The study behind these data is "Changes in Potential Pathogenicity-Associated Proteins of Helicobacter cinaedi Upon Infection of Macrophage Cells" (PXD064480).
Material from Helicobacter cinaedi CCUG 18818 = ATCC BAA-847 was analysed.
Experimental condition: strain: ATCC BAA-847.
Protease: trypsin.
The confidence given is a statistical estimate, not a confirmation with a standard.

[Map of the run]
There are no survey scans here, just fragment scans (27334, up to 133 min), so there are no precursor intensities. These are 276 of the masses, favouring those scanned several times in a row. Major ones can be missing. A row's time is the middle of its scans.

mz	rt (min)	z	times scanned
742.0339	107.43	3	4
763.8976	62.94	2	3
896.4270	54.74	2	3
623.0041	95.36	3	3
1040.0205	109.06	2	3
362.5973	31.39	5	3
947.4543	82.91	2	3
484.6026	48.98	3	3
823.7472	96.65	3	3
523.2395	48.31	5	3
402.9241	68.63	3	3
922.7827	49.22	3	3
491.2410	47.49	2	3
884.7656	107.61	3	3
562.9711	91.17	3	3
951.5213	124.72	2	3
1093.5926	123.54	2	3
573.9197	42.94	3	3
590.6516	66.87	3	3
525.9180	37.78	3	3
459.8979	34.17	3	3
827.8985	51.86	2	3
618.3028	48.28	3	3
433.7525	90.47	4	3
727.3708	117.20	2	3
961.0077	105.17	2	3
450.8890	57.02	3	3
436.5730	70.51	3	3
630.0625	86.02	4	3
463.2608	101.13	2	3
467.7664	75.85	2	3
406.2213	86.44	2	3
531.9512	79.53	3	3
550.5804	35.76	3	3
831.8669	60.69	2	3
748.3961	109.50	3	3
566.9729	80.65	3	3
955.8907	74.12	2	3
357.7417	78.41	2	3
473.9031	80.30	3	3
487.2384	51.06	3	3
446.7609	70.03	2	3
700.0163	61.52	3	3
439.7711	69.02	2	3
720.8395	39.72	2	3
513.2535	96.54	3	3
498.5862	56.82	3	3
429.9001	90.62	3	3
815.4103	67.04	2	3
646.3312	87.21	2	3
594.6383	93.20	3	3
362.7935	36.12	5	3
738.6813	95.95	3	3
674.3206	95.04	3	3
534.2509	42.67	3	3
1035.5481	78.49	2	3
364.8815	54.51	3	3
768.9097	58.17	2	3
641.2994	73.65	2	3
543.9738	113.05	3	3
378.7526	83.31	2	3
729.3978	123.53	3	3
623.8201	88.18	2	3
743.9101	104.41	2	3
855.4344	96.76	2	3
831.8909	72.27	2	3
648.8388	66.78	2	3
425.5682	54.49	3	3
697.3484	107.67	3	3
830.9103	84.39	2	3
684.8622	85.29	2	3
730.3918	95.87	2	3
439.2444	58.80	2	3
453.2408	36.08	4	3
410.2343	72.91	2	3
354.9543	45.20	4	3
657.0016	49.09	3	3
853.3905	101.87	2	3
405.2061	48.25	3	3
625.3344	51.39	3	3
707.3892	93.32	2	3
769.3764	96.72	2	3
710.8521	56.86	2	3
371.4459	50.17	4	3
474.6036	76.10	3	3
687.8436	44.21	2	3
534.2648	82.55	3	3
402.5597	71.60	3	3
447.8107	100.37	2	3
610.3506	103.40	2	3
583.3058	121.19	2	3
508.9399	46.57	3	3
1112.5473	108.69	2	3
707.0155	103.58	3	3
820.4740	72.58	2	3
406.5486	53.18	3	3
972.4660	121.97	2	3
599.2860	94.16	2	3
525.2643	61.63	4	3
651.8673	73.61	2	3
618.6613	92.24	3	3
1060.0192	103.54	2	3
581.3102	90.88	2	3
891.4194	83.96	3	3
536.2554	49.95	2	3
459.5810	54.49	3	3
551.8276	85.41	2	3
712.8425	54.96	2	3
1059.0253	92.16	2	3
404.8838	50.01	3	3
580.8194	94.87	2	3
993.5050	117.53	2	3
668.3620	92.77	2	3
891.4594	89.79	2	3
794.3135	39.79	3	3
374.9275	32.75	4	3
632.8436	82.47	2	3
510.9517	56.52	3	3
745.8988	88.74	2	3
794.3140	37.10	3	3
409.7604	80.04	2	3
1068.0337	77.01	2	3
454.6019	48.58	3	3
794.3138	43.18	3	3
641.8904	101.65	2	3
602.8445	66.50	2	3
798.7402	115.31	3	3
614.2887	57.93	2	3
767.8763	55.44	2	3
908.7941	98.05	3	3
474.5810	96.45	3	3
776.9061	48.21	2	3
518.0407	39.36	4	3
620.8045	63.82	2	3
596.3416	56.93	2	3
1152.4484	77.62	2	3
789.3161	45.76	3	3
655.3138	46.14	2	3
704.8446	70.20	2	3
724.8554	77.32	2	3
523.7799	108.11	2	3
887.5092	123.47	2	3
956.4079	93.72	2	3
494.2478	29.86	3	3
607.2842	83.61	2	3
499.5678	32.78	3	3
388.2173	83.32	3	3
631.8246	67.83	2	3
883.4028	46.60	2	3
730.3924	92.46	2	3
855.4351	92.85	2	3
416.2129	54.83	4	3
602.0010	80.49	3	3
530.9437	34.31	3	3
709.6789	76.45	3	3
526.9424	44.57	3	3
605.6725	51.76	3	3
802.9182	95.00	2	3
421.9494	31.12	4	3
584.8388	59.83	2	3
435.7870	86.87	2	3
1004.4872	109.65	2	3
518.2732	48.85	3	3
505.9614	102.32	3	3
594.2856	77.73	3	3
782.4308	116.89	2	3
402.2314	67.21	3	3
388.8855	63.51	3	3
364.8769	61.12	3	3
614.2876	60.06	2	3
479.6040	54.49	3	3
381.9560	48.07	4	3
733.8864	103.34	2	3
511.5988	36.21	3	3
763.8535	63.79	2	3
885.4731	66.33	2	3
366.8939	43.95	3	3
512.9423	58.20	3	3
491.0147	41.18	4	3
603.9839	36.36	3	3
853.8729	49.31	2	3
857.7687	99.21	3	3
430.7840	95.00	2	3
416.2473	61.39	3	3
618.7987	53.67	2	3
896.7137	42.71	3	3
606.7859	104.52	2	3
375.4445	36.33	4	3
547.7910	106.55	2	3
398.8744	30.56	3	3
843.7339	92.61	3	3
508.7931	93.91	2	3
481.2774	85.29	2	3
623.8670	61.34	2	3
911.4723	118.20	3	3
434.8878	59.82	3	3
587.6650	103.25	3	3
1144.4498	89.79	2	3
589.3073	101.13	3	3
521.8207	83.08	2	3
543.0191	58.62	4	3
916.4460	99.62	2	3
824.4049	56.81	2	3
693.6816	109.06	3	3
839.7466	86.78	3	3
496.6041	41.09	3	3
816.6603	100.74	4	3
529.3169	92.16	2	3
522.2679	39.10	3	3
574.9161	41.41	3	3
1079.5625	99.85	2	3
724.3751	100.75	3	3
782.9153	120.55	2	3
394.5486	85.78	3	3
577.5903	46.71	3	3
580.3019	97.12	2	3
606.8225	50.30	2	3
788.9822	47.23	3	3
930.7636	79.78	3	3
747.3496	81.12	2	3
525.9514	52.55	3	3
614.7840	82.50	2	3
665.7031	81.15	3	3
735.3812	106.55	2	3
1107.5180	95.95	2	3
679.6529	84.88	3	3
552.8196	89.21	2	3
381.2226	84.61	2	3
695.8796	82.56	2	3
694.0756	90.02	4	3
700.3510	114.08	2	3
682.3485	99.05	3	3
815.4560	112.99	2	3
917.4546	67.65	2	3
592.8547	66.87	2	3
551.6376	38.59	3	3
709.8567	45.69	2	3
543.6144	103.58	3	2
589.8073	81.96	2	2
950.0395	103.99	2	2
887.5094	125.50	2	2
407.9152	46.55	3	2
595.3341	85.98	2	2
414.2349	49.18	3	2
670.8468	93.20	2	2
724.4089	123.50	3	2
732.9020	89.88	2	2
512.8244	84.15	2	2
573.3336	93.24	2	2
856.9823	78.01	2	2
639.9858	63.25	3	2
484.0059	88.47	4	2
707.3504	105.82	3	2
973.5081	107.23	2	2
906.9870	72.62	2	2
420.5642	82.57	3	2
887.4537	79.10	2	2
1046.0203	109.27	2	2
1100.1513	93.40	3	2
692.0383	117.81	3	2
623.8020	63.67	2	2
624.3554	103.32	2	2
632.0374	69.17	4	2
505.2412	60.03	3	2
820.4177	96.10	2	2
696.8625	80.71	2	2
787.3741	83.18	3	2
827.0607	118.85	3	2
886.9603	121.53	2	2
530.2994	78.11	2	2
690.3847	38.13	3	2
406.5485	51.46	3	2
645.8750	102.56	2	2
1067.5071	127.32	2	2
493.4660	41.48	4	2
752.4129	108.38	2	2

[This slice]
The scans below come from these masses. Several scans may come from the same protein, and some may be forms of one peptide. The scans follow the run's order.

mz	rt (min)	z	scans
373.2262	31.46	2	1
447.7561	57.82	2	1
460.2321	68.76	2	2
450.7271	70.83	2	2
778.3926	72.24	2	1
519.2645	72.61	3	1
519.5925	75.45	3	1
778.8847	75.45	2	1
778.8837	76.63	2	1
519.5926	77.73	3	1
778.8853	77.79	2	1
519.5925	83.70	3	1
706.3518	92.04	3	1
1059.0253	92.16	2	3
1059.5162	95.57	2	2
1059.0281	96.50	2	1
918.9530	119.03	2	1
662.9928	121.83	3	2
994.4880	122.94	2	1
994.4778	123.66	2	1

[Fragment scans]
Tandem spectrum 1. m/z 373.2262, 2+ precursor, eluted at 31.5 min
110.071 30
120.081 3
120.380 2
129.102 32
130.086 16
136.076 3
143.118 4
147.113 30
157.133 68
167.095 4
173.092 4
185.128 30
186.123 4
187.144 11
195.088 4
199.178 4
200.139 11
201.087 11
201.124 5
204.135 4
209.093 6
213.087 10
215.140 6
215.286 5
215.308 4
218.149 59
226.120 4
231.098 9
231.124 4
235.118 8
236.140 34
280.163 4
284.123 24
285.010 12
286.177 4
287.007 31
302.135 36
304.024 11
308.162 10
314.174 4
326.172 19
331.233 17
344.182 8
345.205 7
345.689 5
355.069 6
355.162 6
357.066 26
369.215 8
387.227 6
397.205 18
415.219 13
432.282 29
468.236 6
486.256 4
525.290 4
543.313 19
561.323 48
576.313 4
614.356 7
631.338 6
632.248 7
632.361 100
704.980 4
Best match: LAETIAK
P(correct): 99%
Source protein: 50 kDa outer membrane protein (HCCG_01314, A0ABN0BB14)
What each peak is: {"y1-H2O": 129.102, "y1-NH3": 130.086, "y1": 147.113, "a2": 157.133, "int(AE-CO)": 173.092, "b2": 185.128, "int(TI-CO)": 187.144, "y2-H2O": 200.139, "int(AE)": 201.087, "y2-NH3": 201.124, "int(ET-H2O)": 213.087, "int(TI)": 215.140, "y2": 218.149, "int(ET)": 231.098, "int(AET-H2O)": 284.123, "a3": 286.177, "int(AET)": 302.135, "b3": 314.174, "int(ETI-H2O)": 326.172, "y3": 331.233, "int(ETI)": 344.182, "a4": 387.227, "b4-H2O": 397.205, "b4": 415.219, "y4": 432.282, "y5-H2O": 543.313, "y5": 561.323, "y6-H2O": 614.356, "y6": 632.361}

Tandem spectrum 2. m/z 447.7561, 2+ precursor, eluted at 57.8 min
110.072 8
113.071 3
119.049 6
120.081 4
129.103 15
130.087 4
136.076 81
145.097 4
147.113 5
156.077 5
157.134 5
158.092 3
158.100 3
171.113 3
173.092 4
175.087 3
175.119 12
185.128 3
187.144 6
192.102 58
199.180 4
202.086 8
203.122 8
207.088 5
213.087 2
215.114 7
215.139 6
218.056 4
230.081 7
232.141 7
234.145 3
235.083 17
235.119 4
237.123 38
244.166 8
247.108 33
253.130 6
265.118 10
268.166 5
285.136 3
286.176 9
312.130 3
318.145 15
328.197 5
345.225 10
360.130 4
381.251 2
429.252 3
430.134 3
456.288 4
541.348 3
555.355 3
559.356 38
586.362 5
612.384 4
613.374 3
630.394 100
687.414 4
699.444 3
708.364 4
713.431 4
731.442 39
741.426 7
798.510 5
Best match: YTALTIGR
P(correct): 99%
Source protein: 50 kDa outer membrane protein (HCCG_01314, A0ABN0BB14)
What each peak is: {"imm Y": 136.076, "int(TA-CO)": 145.097, "int(AL-CO)": 157.134, "y1-NH3": 158.092, "int(IG)": 171.113, "int(TA)": 173.092, "y1": 175.119, "int(AL)": 185.128, "int(LT-CO)": 187.144, "y2-NH3": 215.114, "int(LT)": 215.139, "y2": 232.141, "a2": 237.123, "b2-H2O": 247.108, "b2": 265.118, "int(TAL-H2O)": 268.166, "int(TAL)": 286.176, "b3-H2O": 318.145, "y3-NH3": 328.197, "y3": 345.225, "y5-H2O": 541.348, "y5": 559.356, "y6-H2O": 612.384, "y6": 630.394, "y7-H2O": 713.431, "y7": 731.442}

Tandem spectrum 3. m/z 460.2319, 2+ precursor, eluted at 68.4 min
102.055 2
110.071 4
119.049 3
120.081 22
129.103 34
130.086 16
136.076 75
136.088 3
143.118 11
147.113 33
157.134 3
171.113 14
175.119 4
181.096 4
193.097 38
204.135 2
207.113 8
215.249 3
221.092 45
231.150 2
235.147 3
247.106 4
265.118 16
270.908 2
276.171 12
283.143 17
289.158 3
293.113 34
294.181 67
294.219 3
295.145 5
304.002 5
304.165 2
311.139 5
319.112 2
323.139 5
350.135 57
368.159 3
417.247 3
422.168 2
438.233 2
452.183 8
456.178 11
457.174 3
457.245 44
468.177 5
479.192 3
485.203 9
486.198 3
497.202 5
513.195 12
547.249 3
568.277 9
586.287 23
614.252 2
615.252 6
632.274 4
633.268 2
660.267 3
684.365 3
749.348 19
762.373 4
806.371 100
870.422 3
Best match: IGYEYFK
P(correct): 99%
Source protein: 50 kDa outer membrane protein (HCCG_01314, A0ABN0BB14)
What each peak is: {"imm E": 102.055, "imm F": 120.081, "y1-H2O": 129.103, "y1-NH3": 130.086, "imm Y": 136.076, "a2": 143.118, "y1": 147.113, "b2": 171.113, "int(GY-CO)": 193.097, "int(GY)": 221.092, "int(YE-CO)": 265.118, "y2-H2O": 276.171, "int(YF-CO)": 283.143, "int(YE)": 293.113, "y2": 294.181, "int(YF)": 311.139, "int(GYE)": 350.135, "int(YEY)": 456.178, "y3": 457.245, "int(GYEY)": 513.195, "y4-H2O": 568.277, "y4": 586.287, "y5": 749.348, "y6": 806.371}

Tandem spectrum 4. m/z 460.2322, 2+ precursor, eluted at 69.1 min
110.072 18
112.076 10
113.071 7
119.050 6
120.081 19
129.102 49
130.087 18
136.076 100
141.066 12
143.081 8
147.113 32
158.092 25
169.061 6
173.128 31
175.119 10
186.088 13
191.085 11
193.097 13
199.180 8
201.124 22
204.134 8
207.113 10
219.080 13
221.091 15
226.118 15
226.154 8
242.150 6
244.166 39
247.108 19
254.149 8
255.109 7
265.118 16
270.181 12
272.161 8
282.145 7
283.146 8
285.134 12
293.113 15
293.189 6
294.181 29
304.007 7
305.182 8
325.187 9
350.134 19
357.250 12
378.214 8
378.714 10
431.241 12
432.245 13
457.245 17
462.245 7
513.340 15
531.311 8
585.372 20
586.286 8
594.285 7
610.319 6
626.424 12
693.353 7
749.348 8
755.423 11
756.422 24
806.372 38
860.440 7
Same precursor as scan 3. Recurring here: that scan's y1, y2, y3, y4, y5 and y6.
Best match: IGYEYFK
P(correct): 99%
Source protein: 50 kDa outer membrane protein (HCCG_01314, A0ABN0BB14)
What each peak is: {"imm F": 120.081, "y1-H2O": 129.102, "y1-NH3": 130.087, "imm Y": 136.076, "y1": 147.113, "y4-NH3²⁺": 285.134, "y2": 294.181, "int(GYE)": 350.134, "y3": 457.245, "y4": 586.286, "y5": 749.348, "y6": 806.372}

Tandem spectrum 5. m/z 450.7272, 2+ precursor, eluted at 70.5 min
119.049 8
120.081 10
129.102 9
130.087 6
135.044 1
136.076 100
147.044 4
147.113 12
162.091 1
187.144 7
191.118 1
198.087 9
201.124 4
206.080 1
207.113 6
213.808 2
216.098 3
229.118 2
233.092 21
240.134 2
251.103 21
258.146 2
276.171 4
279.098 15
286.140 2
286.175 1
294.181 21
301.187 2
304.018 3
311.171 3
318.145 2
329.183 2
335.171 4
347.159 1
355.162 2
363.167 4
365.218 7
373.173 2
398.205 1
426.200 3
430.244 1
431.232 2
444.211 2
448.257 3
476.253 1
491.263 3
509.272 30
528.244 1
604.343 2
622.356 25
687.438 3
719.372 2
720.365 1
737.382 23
Best match: YDIGSAFK
P(correct): 99%
Source protein: 50 kDa outer membrane protein (HCCG_01314, A0ABN0BB14)
What each peak is: {"imm F": 120.081, "y1-H2O": 129.102, "y1-NH3": 130.087, "imm Y": 136.076, "y1": 147.113, "int(GSA-H2O)": 198.087, "int(DI-CO)": 201.124, "int(GSA)": 216.098, "int(DI)": 229.118, "int(IGS-H2O)": 240.134, "a2": 251.103, "int(IGS)": 258.146, "y2-H2O": 276.171, "b2": 279.098, "int(DIG)": 286.140, "y2": 294.181, "int(IGSA)": 329.183, "int(GSAF)": 363.167, "y3": 365.218, "int(DIGS)": 373.173, "y5-H2O": 491.263, "y5": 509.272, "y6-H2O": 604.343, "y6": 622.356, "y7-H2O": 719.372, "y7": 737.382}

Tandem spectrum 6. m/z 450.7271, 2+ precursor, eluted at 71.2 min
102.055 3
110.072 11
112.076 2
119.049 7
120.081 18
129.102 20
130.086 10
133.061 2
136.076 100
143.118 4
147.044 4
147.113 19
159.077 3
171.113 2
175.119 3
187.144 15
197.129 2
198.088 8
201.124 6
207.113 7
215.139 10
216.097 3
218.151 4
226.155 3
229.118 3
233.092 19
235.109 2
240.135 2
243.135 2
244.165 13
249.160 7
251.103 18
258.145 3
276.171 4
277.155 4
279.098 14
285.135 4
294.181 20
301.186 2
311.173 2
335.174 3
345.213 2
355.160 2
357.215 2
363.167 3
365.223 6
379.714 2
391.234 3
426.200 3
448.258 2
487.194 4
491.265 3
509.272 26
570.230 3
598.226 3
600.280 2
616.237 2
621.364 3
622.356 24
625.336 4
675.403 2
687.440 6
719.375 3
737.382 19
Same precursor as scan 5. Shared peaks include that scan's b2, y1, y2, y5, y6 and y7.
Best match: YDIGSAFK
P(correct): 99%
Source protein: 50 kDa outer membrane protein (HCCG_01314, A0ABN0BB14)
What each peak is: {"imm F": 120.081, "y1-H2O": 129.102, "y1-NH3": 130.086, "imm Y": 136.076, "int(IG-CO)": 143.118, "y1": 147.113, "int(SA)": 159.077, "int(IG)": 171.113, "int(GSA-H2O)": 198.088, "int(DI-CO)": 201.124, "int(GSA)": 216.097, "int(DI)": 229.118, "int(IGS-H2O)": 240.135, "a2": 251.103, "int(IGS)": 258.145, "y2-H2O": 276.171, "y2-NH3": 277.155, "b2": 279.098, "y2": 294.181, "int(GSAF)": 363.167, "y5-H2O": 491.265, "y5": 509.272, "y6": 622.356, "y7-H2O": 719.375, "y7": 737.382}

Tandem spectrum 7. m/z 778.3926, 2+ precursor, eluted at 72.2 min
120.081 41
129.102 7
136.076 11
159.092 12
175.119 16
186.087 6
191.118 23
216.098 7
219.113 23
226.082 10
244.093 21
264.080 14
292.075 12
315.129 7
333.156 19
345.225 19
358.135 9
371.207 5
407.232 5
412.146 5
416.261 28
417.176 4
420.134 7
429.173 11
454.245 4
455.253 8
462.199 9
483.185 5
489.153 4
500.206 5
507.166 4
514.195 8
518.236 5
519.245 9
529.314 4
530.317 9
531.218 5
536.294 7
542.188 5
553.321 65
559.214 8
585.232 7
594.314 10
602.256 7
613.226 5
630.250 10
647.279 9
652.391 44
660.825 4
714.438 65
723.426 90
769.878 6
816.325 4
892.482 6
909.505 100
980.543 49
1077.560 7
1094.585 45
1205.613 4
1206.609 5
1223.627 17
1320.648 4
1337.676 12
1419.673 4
Best match: FANENAWAVHAGLR
P(correct): 99%
Source protein: 50 kDa outer membrane protein (HCCG_01314, A0ABN0BB14)
What each peak is: {"imm F": 120.081, "imm W": 159.092, "y1": 175.119, "int(AN)": 186.087, "a2": 191.118, "int(NE-CO)": 216.098, "b2": 219.113, "int(NE-H2O)": 226.082, "int(NE)": 244.093, "int(ANE)": 315.129, "b3": 333.156, "y3": 345.225, "int(NEN)": 358.135, "y4": 416.261, "int(ANEN)": 429.173, "y8²⁺": 455.253, "b4": 462.199, "y5-NH3": 536.294, "y5": 553.321, "b5-NH3": 559.214, "b6-NH3": 630.250, "b6": 647.279, "y6": 652.391, "y12-NH3²⁺": 660.825, "y7": 723.426, "p-NH3²⁺": 769.878, "b7-NH3": 816.325, "y8-NH3": 892.482, "y8": 909.505, "y9": 980.543, "y10-NH3": 1077.560, "y10": 1094.585, "y11-H2O": 1205.613, "y11-NH3": 1206.609, "y11": 1223.627, "y12-NH3": 1320.648, "y12": 1337.676}

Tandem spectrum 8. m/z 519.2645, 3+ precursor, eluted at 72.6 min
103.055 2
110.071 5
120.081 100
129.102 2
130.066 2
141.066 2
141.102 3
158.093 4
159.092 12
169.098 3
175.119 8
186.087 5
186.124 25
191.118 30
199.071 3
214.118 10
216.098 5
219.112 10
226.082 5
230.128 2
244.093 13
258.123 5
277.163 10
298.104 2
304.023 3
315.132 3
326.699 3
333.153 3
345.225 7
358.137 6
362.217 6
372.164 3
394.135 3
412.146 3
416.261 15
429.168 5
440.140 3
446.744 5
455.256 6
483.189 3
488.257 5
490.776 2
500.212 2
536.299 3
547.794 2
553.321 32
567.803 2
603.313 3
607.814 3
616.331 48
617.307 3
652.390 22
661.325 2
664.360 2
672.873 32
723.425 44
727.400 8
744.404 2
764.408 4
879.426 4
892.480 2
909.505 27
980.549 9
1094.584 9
Same neutral mass as scan 7, in a different charge state and at about the same time. Recurring here: scan 7's y4, y5, y6, y7, y8, y8²⁺, y9 and y10.
Best match: FANENAWAVHAGLR
P(correct): 99%
Source protein: 50 kDa outer membrane protein (HCCG_01314, A0ABN0BB14)
What each peak is: {"imm H": 110.071, "imm F": 120.081, "y1-NH3": 158.093, "imm W": 159.092, "y1": 175.119, "int(AN)": 186.087, "a2": 191.118, "int(NE-CO)": 216.098, "b2": 219.112, "int(NE-H2O)": 226.082, "int(AW-CO)": 230.128, "int(NE)": 244.093, "int(AW)": 258.123, "y5²⁺": 277.163, "int(ANE)": 315.132, "y6²⁺": 326.699, "b3": 333.153, "y3": 345.225, "int(NEN)": 358.137, "y7²⁺": 362.217, "int(NAW)": 372.164, "y4": 416.261, "y8-NH3²⁺": 446.744, "y8²⁺": 455.256, "y9²⁺": 490.776, "y5-NH3": 536.299, "y10²⁺": 547.794, "y5": 553.321, "y11-H2O²⁺": 603.313, "y6": 652.390, "y7": 723.425, "y8-NH3": 892.480, "y8": 909.505, "y9": 980.549, "y10": 1094.584}

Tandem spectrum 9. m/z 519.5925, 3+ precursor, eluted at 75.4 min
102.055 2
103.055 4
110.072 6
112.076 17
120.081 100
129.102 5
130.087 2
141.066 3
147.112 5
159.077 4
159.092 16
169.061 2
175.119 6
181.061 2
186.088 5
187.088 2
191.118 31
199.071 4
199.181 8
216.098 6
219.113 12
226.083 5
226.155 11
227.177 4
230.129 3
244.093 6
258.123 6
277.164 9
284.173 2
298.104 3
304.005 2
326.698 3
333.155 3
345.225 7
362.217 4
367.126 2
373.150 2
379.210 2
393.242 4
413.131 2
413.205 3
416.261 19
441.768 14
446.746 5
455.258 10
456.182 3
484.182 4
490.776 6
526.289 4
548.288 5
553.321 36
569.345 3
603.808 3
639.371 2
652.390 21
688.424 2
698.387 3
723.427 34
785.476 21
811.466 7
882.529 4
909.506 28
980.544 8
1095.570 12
Compared with scan 8, this peptide measures about 0.98 Da heavier. Shared peaks include scan 8's y6, y6²⁺, y7, y7²⁺, y8, y8²⁺, y9 and y9²⁺. Moved by the same mass, divided by the ion's charge: scan 8's y10 to 1095.570, y10²⁺ to 548.288.
Best match: FANEN(+0.98)AWAVHAGLR
P(correct): 90%
Source protein: 50 kDa outer membrane protein (HCCG_01314, A0ABN0BB14)
What each peak is: {"imm E": 102.055, "imm H": 110.072, "imm F": 120.081, "imm W": 159.092, "y1": 175.119, "int(AN)": 186.088, "a2": 191.118, "int(NE-CO)": 216.098, "b2": 219.113, "int(NE-H2O)": 226.083, "int(AW-CO)": 230.129, "int(NE)": 244.093, "int(AW)": 258.123, "y5²⁺": 277.164, "y6²⁺": 326.698, "b3": 333.155, "y3": 345.225, "y7²⁺": 362.217, "int(N(+0.98)AW)": 373.150, "int(AVHA)": 379.210, "y4": 416.261, "y8-NH3²⁺": 446.746, "y8²⁺": 455.258, "y9²⁺": 490.776, "y10²⁺": 548.288, "y5": 553.321, "y11-H2O²⁺": 603.808, "y6": 652.390, "y7": 723.427, "y8": 909.506, "y9": 980.544, "y10": 1095.570}

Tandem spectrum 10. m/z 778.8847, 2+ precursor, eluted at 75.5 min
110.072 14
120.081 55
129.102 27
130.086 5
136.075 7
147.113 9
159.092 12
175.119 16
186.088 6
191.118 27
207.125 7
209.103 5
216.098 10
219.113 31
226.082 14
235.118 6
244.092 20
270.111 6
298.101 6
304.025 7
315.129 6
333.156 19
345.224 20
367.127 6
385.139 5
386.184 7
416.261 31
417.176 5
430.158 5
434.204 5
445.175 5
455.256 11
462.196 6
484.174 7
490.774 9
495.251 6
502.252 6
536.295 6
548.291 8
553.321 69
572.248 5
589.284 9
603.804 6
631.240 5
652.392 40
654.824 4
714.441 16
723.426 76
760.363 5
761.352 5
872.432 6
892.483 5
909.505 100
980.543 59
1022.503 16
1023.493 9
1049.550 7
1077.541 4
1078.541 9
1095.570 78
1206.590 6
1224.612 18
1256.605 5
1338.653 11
Same neutral mass as scan 9, in a different charge state and at about the same time. Shared peaks include scan 9's y6, y7, y8, y8²⁺, y9, y9²⁺, y10 and y10²⁺.
Best match: FANEN(+0.98)AWAVHAGLR
P(correct): 99%
Source protein: 50 kDa outer membrane protein (HCCG_01314, A0ABN0BB14)
What each peak is: {"imm H": 110.072, "imm F": 120.081, "imm W": 159.092, "y1": 175.119, "int(AN)": 186.088, "a2": 191.118, "int(HA)": 209.103, "int(NE-CO)": 216.098, "b2": 219.113, "int(NE-H2O)": 226.082, "int(NE)": 244.092, "int(ANE)": 315.129, "b3": 333.156, "y3": 345.224, "y4": 416.261, "int(ANEN(+0.98))": 430.158, "a4": 434.204, "b4-NH3": 445.175, "y8²⁺": 455.256, "b4": 462.196, "y9²⁺": 490.774, "y5-NH3": 536.295, "y10²⁺": 548.291, "y5": 553.321, "y11-H2O²⁺": 603.804, "b6-NH3": 631.240, "y6": 652.392, "y7": 723.426, "y8-NH3": 892.483, "y8": 909.505, "y9": 980.543, "y10-NH3": 1078.541, "y10": 1095.570, "y11-H2O": 1206.590, "y11": 1224.612, "y12": 1338.653}

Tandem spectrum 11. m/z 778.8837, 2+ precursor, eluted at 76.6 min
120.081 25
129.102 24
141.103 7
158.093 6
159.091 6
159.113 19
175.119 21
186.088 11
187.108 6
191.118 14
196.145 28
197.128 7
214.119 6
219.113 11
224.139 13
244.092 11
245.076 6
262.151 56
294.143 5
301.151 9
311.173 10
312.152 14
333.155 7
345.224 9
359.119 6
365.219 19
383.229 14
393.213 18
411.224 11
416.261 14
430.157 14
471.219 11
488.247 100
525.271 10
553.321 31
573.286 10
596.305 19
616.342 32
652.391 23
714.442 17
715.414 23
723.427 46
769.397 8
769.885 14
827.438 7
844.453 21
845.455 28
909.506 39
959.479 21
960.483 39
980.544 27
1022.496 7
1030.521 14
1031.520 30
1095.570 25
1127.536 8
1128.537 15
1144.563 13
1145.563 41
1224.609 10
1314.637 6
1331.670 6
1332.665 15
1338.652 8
Same precursor as scan 10. Shared peaks include that scan's y5, y6, y7, y8, y9, y10, y11 and y12.
Best match: FANEN(+0.98)AWAVHAGLR
P(correct): 99%
Source protein: 50 kDa outer membrane protein (HCCG_01314, A0ABN0BB14)
What each peak is: {"imm F": 120.081, "y1-NH3": 158.093, "imm W": 159.091, "y1": 175.119, "a2": 191.118, "b2": 219.113, "b3": 333.155, "y3": 345.224, "int(NEN(+0.98))": 359.119, "y4": 416.261, "int(ANEN(+0.98))": 430.157, "y5": 553.321, "y6": 652.391, "y7": 723.427, "p-H2O²⁺": 769.885, "y8": 909.506, "y9": 980.544, "y10": 1095.570, "y11": 1224.609, "y12": 1338.652}

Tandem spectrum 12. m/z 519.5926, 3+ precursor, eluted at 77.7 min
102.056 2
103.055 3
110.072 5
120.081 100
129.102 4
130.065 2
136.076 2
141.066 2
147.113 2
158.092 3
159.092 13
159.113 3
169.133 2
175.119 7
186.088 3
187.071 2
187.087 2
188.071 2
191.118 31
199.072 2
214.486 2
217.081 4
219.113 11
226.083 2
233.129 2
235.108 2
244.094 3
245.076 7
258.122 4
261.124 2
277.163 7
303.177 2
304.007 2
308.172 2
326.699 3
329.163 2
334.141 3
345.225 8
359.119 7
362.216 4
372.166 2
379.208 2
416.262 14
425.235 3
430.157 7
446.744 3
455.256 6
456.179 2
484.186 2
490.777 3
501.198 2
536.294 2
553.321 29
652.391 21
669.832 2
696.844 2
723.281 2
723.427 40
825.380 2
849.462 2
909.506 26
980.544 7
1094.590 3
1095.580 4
The same precursor as scan 9, but 2 min later. A modification may sit on another residue here, which would move the fragments between the two sites. The peaks in common include that scan's y6, y6²⁺, y7, y7²⁺, y8, y8²⁺, y9 and y9²⁺.
Best match: FAN(+0.98)ENAWAVHAGLR
P(correct): 95%
Source protein: 50 kDa outer membrane protein (HCCG_01314, A0ABN0BB14)
What each peak is: {"imm E": 102.056, "imm H": 110.072, "imm F": 120.081, "y1-NH3": 158.092, "imm W": 159.092, "y1": 175.119, "int(NA)": 186.088, "int(AN(+0.98))": 187.071, "a2": 191.118, "int(N(+0.98)E-CO)": 217.081, "b2": 219.113, "int(EN-H2O)": 226.083, "int(EN)": 244.094, "int(N(+0.98)E)": 245.076, "int(AW)": 258.122, "y5²⁺": 277.163, "int(AVH)": 308.172, "y6²⁺": 326.699, "int(AWA)": 329.163, "b3": 334.141, "y3": 345.225, "int(N(+0.98)EN)": 359.119, "y7²⁺": 362.216, "int(NAW)": 372.166, "int(AVHA)": 379.208, "y4": 416.262, "int(AN(+0.98)EN)": 430.157, "y8-NH3²⁺": 446.744, "y8²⁺": 455.256, "y9²⁺": 490.777, "y5-NH3": 536.294, "y5": 553.321, "y6": 652.391, "y12²⁺": 669.832, "y13-NH3²⁺": 696.844, "y7": 723.427, "y8": 909.506, "y9": 980.544, "y10": 1094.590}

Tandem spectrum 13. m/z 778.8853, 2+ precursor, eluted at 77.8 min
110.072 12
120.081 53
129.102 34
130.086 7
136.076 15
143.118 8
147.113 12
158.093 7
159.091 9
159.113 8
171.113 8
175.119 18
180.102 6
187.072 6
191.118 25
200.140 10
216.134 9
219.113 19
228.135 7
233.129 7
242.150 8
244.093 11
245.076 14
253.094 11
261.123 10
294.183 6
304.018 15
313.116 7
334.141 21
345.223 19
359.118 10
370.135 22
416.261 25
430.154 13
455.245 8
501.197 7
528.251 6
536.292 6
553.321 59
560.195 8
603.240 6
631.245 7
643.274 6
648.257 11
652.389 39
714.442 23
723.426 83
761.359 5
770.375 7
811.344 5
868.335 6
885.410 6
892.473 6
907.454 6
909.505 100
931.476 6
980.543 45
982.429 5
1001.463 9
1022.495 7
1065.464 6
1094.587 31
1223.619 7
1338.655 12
Same neutral mass as scan 12, in a different charge state and at about the same time. Recurring here: that scan's y3, y4, y5, y6, y7, y8, y9 and y10.
Best match: FAN(+0.98)ENAWAVHAGLR
P(correct): 99%
Source protein: 50 kDa outer membrane protein (HCCG_01314, A0ABN0BB14)
What each peak is: {"imm H": 110.072, "imm F": 120.081, "int(AV-CO)": 143.118, "y1-NH3": 158.093, "imm W": 159.091, "int(AV)": 171.113, "y1": 175.119, "int(AN(+0.98))": 187.072, "a2": 191.118, "b2": 219.113, "int(AGL)": 242.150, "int(EN)": 244.093, "int(N(+0.98)E)": 245.076, "b3": 334.141, "y3": 345.223, "int(N(+0.98)EN)": 359.118, "y4": 416.261, "int(AN(+0.98)EN)": 430.154, "y5-NH3": 536.292, "y5": 553.321, "b5-NH3": 560.195, "b6": 648.257, "y6": 652.389, "y7": 723.426, "p-NH3²⁺": 770.375, "y8-NH3": 892.473, "y8": 909.505, "y9": 980.543, "y10": 1094.587, "y11": 1223.619, "y12": 1338.655}

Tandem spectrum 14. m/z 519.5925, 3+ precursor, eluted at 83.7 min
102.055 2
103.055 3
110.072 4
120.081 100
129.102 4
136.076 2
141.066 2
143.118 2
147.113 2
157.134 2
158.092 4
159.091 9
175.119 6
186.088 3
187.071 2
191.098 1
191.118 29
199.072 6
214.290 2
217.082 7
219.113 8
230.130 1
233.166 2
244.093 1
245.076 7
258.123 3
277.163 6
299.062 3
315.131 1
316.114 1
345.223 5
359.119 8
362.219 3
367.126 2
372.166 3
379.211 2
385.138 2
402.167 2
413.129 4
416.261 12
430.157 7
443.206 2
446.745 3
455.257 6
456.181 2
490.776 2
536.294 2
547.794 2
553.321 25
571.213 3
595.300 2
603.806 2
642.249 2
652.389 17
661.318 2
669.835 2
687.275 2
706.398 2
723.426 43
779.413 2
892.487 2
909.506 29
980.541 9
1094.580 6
Same precursor as scan 9, but 8 min later. A modification may sit on another residue here, which would move the fragments between the two sites. Recurring here: scan 9's y5²⁺, y6, y7, y7²⁺, y8, y8²⁺, y9 and y9²⁺.
Best match: FAN(+0.98)ENAWAVHAGLR
P(correct): 95%
Source protein: 50 kDa outer membrane protein (HCCG_01314, A0ABN0BB14)
What each peak is: {"imm E": 102.055, "imm H": 110.072, "imm F": 120.081, "y1-NH3": 158.092, "imm W": 159.091, "y1": 175.119, "int(NA)": 186.088, "int(AN(+0.98))": 187.071, "a2": 191.118, "int(N(+0.98)E-CO)": 217.082, "b2": 219.113, "int(AW-CO)": 230.130, "int(EN)": 244.093, "int(N(+0.98)E)": 245.076, "int(AW)": 258.123, "y5²⁺": 277.163, "int(ENA)": 315.131, "int(AN(+0.98)E)": 316.114, "y3": 345.223, "int(N(+0.98)EN)": 359.119, "y7²⁺": 362.219, "int(NAW)": 372.166, "int(AVHA)": 379.211, "y4": 416.261, "int(AN(+0.98)EN)": 430.157, "int(NAWA)": 443.206, "y8-NH3²⁺": 446.745, "y8²⁺": 455.257, "y9²⁺": 490.776, "y5-NH3": 536.294, "y10²⁺": 547.794, "y5": 553.321, "y11-NH3²⁺": 603.806, "y6": 652.389, "y12-NH3²⁺": 661.318, "y12²⁺": 669.835, "y7-NH3": 706.398, "y7": 723.426, "y8-NH3": 892.487, "y8": 909.506, "y9": 980.541, "y10": 1094.580}

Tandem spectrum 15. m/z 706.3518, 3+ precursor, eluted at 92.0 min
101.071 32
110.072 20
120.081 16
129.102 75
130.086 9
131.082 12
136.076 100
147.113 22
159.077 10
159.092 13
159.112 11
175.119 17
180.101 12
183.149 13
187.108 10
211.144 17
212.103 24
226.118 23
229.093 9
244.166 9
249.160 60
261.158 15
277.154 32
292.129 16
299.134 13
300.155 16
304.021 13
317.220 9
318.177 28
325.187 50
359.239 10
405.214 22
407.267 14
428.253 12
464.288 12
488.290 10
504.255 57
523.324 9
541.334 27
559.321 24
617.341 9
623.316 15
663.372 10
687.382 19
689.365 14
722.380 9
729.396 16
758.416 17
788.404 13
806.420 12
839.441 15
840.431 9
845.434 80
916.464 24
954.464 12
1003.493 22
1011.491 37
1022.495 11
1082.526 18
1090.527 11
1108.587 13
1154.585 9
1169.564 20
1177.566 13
Best match: IYQPLNPNSSSAGGNIWGNK
P(correct): 99%
Source protein: 50 kDa outer membrane protein (HCCG_01314, A0ABN0BB14)
What each peak is: {"imm Q": 101.071, "y1-H2O": 129.102, "y1-NH3": 130.086, "y2²⁺": 131.082, "imm Y": 136.076, "y1": 147.113, "int(SA)": 159.077, "imm W": 159.092, "int(PL-CO)": 183.149, "int(PL)": 211.144, "int(NP)": 212.103, "int(QP)": 226.118, "int(GGN)": 229.093, "a2": 249.160, "y2": 261.158, "b2": 277.154, "int(YQ)": 292.129, "int(PNS)": 299.134, "y3": 318.177, "int(PLN)": 325.187, "b3": 405.214, "y4": 504.255, "y5": 617.341, "int(PLNPNS)": 623.316, "b6": 729.396, "y7": 788.404, "y8": 845.434, "y9": 916.464, "y10": 1003.493, "y11": 1090.527, "y12": 1177.566}

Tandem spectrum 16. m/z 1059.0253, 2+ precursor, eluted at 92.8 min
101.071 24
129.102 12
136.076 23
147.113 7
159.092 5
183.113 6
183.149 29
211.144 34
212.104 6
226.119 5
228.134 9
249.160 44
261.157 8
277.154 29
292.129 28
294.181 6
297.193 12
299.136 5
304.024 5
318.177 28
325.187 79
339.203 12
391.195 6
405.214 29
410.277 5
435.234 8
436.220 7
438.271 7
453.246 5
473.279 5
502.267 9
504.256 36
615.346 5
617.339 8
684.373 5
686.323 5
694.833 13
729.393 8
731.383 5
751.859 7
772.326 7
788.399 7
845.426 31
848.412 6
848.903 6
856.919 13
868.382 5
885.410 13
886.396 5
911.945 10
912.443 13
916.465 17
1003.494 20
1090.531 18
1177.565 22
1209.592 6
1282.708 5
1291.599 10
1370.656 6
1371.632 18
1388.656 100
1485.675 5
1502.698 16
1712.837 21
Same neutral mass as scan 15, at another charge. The peaks in common include scan 15's y4, y5, y7, y8, y9, y10, y11 and y12.
Best match: IYQPLNPNSSSAGGNIWGNK
P(correct): 99%
Source protein: 50 kDa outer membrane protein (HCCG_01314, A0ABN0BB14)
What each peak is: {"imm Q": 101.071, "y1-H2O": 129.102, "imm Y": 136.076, "y1": 147.113, "imm W": 159.092, "int(PL-CO)": 183.149, "int(PL)": 211.144, "int(NP)": 212.104, "int(QP)": 226.119, "int(LN)": 228.134, "a2": 249.160, "y2": 261.157, "b2": 277.154, "int(YQ)": 292.129, "int(PNS)": 299.136, "y3": 318.177, "int(PLN)": 325.187, "int(QPL)": 339.203, "b3": 405.214, "int(QPLN)": 453.246, "b4": 502.267, "y4": 504.256, "b5": 615.346, "y5": 617.339, "y14-NH3²⁺": 686.323, "y14²⁺": 694.833, "b6": 729.393, "y6": 731.383, "y15²⁺": 751.859, "y7": 788.399, "y8": 845.426, "y17-NH3²⁺": 848.412, "y17²⁺": 856.919, "y18-H2O²⁺": 911.945, "y18-NH3²⁺": 912.443, "y9": 916.465, "y10": 1003.494, "y11": 1090.531, "y12": 1177.565, "y13": 1291.599, "y14-H2O": 1370.656, "y14-NH3": 1371.632, "y14": 1388.656, "y15-NH3": 1485.675, "y15": 1502.698, "y17": 1712.837}

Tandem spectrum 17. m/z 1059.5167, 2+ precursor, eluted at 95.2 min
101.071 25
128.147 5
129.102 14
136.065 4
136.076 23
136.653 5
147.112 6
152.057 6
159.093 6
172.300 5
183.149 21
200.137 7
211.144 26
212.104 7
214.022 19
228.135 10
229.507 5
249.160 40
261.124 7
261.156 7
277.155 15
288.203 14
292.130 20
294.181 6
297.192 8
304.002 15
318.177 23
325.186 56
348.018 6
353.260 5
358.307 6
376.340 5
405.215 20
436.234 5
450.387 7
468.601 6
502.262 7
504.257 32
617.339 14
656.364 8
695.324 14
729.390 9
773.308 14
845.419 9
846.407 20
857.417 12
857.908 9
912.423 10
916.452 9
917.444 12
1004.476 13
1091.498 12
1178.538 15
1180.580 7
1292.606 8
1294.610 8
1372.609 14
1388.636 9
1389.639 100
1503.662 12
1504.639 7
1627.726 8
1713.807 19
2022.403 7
Relative to scan 16, this peptide measures about 0.98 Da heavier. Recurring here: scan 16's b3, b4, b6, y1, y2, y3, y4 and y5. Shifted by that mass: that scan's y8 to 846.407, y9 to 917.444, y10 to 1004.476, y11 to 1091.498, y12 to 1178.538.
Best match: IYQPLNPNSSSAGGN(+0.98)IWGNK
P(correct): 95%
Source protein: 50 kDa outer membrane protein (HCCG_01314, A0ABN0BB14)
What each peak is: {"imm Q": 101.071, "y1-H2O": 129.102, "imm Y": 136.076, "y1": 147.112, "imm W": 159.093, "int(PL-CO)": 183.149, "int(LN-CO)": 200.137, "int(PL)": 211.144, "int(NP)": 212.104, "int(LN)": 228.135, "a2": 249.160, "y2": 261.156, "b2": 277.155, "int(YQ)": 292.130, "y3": 318.177, "int(PLN)": 325.186, "b3": 405.215, "b4": 502.262, "y4": 504.257, "y5": 617.339, "y14²⁺": 695.324, "b6": 729.390, "y8": 846.407, "y17²⁺": 857.417, "y18-H2O²⁺": 912.423, "y9": 917.444, "y10": 1004.476, "y11": 1091.498, "y12": 1178.538, "y13": 1292.606, "y14-NH3": 1372.609, "y14": 1389.639, "y15": 1503.662, "y17": 1713.807}

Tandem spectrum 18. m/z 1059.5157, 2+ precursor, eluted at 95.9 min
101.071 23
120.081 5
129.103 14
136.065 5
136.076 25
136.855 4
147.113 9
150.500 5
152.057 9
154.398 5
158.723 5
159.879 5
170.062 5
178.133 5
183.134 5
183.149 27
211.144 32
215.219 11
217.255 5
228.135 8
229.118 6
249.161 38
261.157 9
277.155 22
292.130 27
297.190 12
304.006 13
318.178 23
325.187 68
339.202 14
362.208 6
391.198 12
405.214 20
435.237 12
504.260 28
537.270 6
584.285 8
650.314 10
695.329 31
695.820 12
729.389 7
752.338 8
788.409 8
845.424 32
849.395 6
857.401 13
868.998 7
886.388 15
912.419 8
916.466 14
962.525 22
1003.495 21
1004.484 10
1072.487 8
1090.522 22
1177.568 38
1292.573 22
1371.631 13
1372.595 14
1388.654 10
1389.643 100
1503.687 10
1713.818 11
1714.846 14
Same precursor as scan 17. A modification may sit on another residue here, which would move the fragments between the two sites. Shared peaks include scan 17's y2, y3, y4, y14, y14²⁺, y15, y17 and y17²⁺.
Best match: IYQPLNPN(+0.98)SSSAGGNIWGNK
P(correct): 98%
Source protein: 50 kDa outer membrane protein (HCCG_01314, A0ABN0BB14)
What each peak is: {"imm Q": 101.071, "y1-H2O": 129.103, "imm Y": 136.076, "y1": 147.113, "int(PL-CO)": 183.149, "int(PL)": 211.144, "int(LN)": 228.135, "a2": 249.161, "y2": 261.157, "b2": 277.155, "int(YQ)": 292.130, "y3": 318.178, "int(PLN)": 325.187, "int(QPL)": 339.202, "b3": 405.214, "y4": 504.260, "int(PLNPN(+0.98))": 537.270, "y14²⁺": 695.329, "b6": 729.389, "y15²⁺": 752.338, "y7": 788.409, "y8": 845.424, "y17²⁺": 857.401, "y9": 916.466, "y10": 1003.495, "y11": 1090.522, "y12": 1177.568, "y13": 1292.573, "y14-H2O": 1371.631, "y14-NH3": 1372.595, "y14": 1389.643, "y15": 1503.687, "y17": 1713.818}

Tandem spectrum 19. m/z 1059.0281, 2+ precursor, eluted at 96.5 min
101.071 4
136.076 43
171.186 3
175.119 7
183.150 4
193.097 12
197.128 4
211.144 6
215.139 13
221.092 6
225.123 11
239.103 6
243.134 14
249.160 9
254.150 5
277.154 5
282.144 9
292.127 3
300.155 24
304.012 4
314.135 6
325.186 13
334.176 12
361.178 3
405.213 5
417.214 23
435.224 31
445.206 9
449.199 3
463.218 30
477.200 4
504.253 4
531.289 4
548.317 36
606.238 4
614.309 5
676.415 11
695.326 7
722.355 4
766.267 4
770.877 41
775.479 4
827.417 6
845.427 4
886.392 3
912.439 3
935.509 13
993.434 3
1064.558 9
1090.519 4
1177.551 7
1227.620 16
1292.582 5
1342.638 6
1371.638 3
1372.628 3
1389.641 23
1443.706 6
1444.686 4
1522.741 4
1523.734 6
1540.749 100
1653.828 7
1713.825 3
Best match: EIGYIPTDYEC(+57.02)VKPIYR isolated at M+1
P(correct): 90%
Source protein: Adenylosuccinate synthetase (purA, A0AAI8MQT1)
What each peak is: {"imm Y": 136.076, "y1": 175.119, "int(IP-CO)": 183.150, "int(GY-CO)": 193.097, "int(IP)": 211.144, "a2": 215.139, "int(GY)": 221.092, "b2-H2O": 225.123, "b2": 243.134, "int(YI-CO)": 249.160, "int(YI)": 277.154, "b3-H2O": 282.144, "b3": 300.155, "int(PTD)": 314.135, "int(IGY)": 334.176, "a4": 435.224, "b4-H2O": 445.206, "b4": 463.218, "int(PTDY)": 477.200, "y4-NH3": 531.289, "y4": 548.317, "int(PTDYE)": 606.238, "y9²⁺": 614.309, "y5": 676.415, "y11²⁺": 722.355, "int(PTDYEC(+57.02))": 766.267, "y12²⁺": 770.877, "y6": 775.479, "y13²⁺": 827.417, "y7": 935.509, "y8": 1064.558, "y9": 1227.620, "y10": 1342.638, "y11": 1443.706, "y12-H2O": 1522.741, "y12-NH3": 1523.734, "y12": 1540.749, "y13": 1653.828}

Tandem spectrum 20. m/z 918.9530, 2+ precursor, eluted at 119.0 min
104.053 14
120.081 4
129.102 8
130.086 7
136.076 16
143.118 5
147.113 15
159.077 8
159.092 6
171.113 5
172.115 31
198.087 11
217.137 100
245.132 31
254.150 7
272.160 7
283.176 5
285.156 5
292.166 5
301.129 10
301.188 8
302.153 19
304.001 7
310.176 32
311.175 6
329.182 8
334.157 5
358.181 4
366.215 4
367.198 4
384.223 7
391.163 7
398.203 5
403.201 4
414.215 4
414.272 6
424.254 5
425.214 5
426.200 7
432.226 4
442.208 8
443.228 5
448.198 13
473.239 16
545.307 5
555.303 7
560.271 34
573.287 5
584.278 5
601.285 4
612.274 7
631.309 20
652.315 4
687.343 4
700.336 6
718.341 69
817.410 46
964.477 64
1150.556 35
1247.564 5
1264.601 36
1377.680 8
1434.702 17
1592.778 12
Best match: MLGTGLNWFVSASYYK
P(correct): 99%
Source protein: 50 kDa outer membrane protein (HCCG_01314, A0ABN0BB14)
What each peak is: {"imm M": 104.053, "imm F": 120.081, "y1-H2O": 129.102, "y1-NH3": 130.086, "imm Y": 136.076, "int(LG-CO)": 143.118, "y1": 147.113, "int(GT)": 159.077, "imm W": 159.092, "int(LG)": 171.113, "a2": 217.137, "b2": 245.132, "int(LGT-H2O)": 254.150, "int(LGT)": 272.160, "int(GLN)": 285.156, "y2-H2O": 292.166, "int(NW)": 301.129, "b3": 302.153, "y2": 310.176, "int(LGTG)": 329.182, "int(WF)": 334.157, "b4": 403.201, "int(LNW)": 414.215, "b5-H2O": 442.208, "int(NWF)": 448.198, "y3": 473.239, "y4": 560.271, "y5": 631.309, "b7": 687.343, "y6-H2O": 700.336, "y6": 718.341, "y7": 817.410, "y8": 964.477, "y9": 1150.556, "y10-NH3": 1247.564, "y10": 1264.601, "y11": 1377.680, "y12": 1434.702, "y14": 1592.778}

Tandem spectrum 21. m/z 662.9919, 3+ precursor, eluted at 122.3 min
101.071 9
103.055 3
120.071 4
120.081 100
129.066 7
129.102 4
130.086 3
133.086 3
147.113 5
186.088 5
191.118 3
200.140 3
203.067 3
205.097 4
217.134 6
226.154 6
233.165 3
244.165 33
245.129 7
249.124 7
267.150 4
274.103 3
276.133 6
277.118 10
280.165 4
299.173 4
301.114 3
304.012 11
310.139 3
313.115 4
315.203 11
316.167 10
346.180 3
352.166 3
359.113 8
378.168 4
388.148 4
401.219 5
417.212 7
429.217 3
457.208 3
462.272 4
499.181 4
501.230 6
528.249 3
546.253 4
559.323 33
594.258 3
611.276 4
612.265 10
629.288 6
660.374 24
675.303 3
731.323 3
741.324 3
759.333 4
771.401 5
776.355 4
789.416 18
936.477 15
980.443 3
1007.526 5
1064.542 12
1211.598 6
Best match: GASDANLFFGAFETPFAPK
P(correct): 99%
Source protein: 50 kDa outer membrane protein (HCCG_01314, A0ABN0BB14)
What each peak is: {"a2": 101.071, "imm F": 120.081, "b2": 129.066, "y1-H2O": 129.102, "y1-NH3": 130.086, "y1": 147.113, "int(AN)": 186.088, "int(SD)": 203.067, "int(FG)": 205.097, "int(PF-CO)": 217.134, "y2-H2O": 226.154, "y2": 244.165, "int(PF)": 245.129, "int(FE-CO)": 249.124, "int(ASD)": 274.103, "int(FGA)": 276.133, "int(FE)": 277.118, "y5²⁺": 280.165, "int(ANL)": 299.173, "int(DAN)": 301.114, "b4-H2O": 313.115, "y3": 315.203, "int(PFA)": 316.167, "int(FFG)": 352.166, "int(FET)": 378.168, "int(SDAN)": 388.148, "int(TPFA)": 417.212, "y4": 462.272, "b6-NH3": 499.181, "y5": 559.323, "b7-H2O": 611.276, "b7-NH3": 612.265, "b7": 629.288, "y6": 660.374, "b8-NH3": 759.333, "y7-H2O": 771.401, "b8": 776.355, "y7": 789.416, "y8": 936.477, "b10": 980.443, "y9": 1007.526, "y10": 1064.542, "y11": 1211.598}

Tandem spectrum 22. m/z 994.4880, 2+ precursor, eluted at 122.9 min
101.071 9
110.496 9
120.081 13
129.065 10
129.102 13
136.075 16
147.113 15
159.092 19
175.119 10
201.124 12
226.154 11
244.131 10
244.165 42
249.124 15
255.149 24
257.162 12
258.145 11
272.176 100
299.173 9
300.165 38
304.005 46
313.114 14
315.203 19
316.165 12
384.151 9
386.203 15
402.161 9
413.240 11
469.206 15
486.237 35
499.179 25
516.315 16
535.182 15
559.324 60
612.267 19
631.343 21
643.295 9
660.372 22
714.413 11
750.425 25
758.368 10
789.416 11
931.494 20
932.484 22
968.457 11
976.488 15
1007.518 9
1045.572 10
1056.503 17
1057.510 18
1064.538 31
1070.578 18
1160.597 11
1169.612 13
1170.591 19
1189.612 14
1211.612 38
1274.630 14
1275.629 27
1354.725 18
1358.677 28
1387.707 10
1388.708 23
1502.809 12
Best match: GASDANLFFGAFETPFAPK isolated at M+1
P(correct): 99%
Source protein: 50 kDa outer membrane protein (HCCG_01314, A0ABN0BB14)
What each peak is: {"a2": 101.071, "imm F": 120.081, "b2": 129.065, "y1-H2O": 129.102, "y1": 147.113, "y2-H2O": 226.154, "y2": 244.165, "int(ANL)": 299.173, "b4-H2O": 313.114, "y3": 315.203, "int(PFA)": 316.165, "b5-H2O": 384.151, "b5": 402.161, "b6-NH3": 499.179, "y5": 559.324, "b7-NH3": 612.267, "y6": 660.372, "y7": 789.416, "y9": 1007.518, "y10": 1064.538, "y11": 1211.612, "y12": 1358.677}

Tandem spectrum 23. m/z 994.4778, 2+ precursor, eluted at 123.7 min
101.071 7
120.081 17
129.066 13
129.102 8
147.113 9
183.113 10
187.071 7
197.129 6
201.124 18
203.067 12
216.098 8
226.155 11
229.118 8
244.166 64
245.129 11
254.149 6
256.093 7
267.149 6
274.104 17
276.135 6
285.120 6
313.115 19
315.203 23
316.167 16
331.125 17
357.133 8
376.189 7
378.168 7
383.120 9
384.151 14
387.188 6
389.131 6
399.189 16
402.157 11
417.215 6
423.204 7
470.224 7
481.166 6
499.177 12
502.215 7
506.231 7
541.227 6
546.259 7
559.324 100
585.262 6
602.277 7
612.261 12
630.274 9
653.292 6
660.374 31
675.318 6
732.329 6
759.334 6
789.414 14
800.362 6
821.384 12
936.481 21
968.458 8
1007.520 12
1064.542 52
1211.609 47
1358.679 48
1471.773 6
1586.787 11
Compared with scan 21, this peptide measures about 0.99 Da heavier. The peaks in common include scan 21's y3, y5, y6, y7, y8, y9, y10 and y11. Moved by the same mass: scan 21's b7 to 630.274.
Best match: GASDAN(+0.98)LFFGAFETPFAPK
P(correct): 99%
Source protein: 50 kDa outer membrane protein (HCCG_01314, A0ABN0BB14)
What each peak is: {"a2": 101.071, "imm F": 120.081, "b2": 129.066, "y1-H2O": 129.102, "y1": 147.113, "int(DA)": 187.071, "int(N(+0.98)L-CO)": 201.124, "int(SD)": 203.067, "b3": 216.098, "y2-H2O": 226.155, "int(N(+0.98)L)": 229.118, "y2": 244.166, "int(PF)": 245.129, "int(ASD-H2O)": 256.093, "int(ASD)": 274.104, "int(FGA)": 276.135, "b4-H2O": 313.115, "y3": 315.203, "int(PFA)": 316.167, "b4": 331.125, "int(N(+0.98)LF)": 376.189, "int(FET)": 378.168, "b5-H2O": 384.151, "int(SDAN(+0.98))": 389.131, "int(TPFA)": 417.215, "int(FFGA)": 423.204, "b6-H2O": 499.177, "y5": 559.324, "a7": 602.277, "b7-H2O": 612.261, "b7": 630.274, "y6": 660.374, "b8-H2O": 759.334, "y7": 789.414, "y8": 936.481, "y9": 1007.520, "y10": 1064.542, "y11": 1211.609, "y12": 1358.679, "y13": 1471.773, "y14": 1586.787}

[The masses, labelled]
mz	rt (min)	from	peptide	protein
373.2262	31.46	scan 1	LAETIAK	50 kDa outer membrane protein (A0ABN0BB14)
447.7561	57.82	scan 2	YTALTIGR	50 kDa outer membrane protein (A0ABN0BB14)
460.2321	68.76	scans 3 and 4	IGYEYFK	50 kDa outer membrane protein (A0ABN0BB14)
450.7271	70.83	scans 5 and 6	YDIGSAFK	50 kDa outer membrane protein (A0ABN0BB14)
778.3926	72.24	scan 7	FANENAWAVHAGLR	50 kDa outer membrane protein (A0ABN0BB14)
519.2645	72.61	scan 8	FANENAWAVHAGLR	50 kDa outer membrane protein (A0ABN0BB14)
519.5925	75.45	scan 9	FANEN(+0.98)AWAVHAGLR	50 kDa outer membrane protein (A0ABN0BB14)
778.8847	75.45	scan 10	FANEN(+0.98)AWAVHAGLR	50 kDa outer membrane protein (A0ABN0BB14)
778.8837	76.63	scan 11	FANEN(+0.98)AWAVHAGLR	50 kDa outer membrane protein (A0ABN0BB14)
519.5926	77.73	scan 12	FAN(+0.98)ENAWAVHAGLR	50 kDa outer membrane protein (A0ABN0BB14)
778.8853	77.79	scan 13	FAN(+0.98)ENAWAVHAGLR	50 kDa outer membrane protein (A0ABN0BB14)
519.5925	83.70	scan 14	FAN(+0.98)ENAWAVHAGLR	50 kDa outer membrane protein (A0ABN0BB14)
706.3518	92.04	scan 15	IYQPLNPNSSSAGGNIWGNK	50 kDa outer membrane protein (A0ABN0BB14)
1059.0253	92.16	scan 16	IYQPLNPNSSSAGGNIWGNK	50 kDa outer membrane protein (A0ABN0BB14)
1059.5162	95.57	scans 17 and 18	IYQPLNPN(+0.98)SSSAGGNIWGNK	50 kDa outer membrane protein (A0ABN0BB14)
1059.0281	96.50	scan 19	EIGYIPTDYEC(+57.02)VKPIYR isolated at M+1	purA
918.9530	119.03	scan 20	MLGTGLNWFVSASYYK	50 kDa outer membrane protein (A0ABN0BB14)
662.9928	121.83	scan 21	GASDANLFFGAFETPFAPK	50 kDa outer membrane protein (A0ABN0BB14)
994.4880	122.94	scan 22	GASDANLFFGAFETPFAPK isolated at M+1	50 kDa outer membrane protein (A0ABN0BB14)
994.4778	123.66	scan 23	GASDAN(+0.98)LFFGAFETPFAPK	50 kDa outer membrane protein (A0ABN0BB14)

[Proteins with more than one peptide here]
- Scans 1, 2, 3, 4, 5, 6, 7, 8, 9, 10, 11, 12, 13, 14, 15, 16, 17, 18, 20, 21, 22 and 23: 8 peptides of 50 kDa outer membrane protein (HCCG_01314, A0ABN0BB14). These scans cover residues 150-157, 209-247, 305-320, 329-335 and 352-380 of its 459 residues.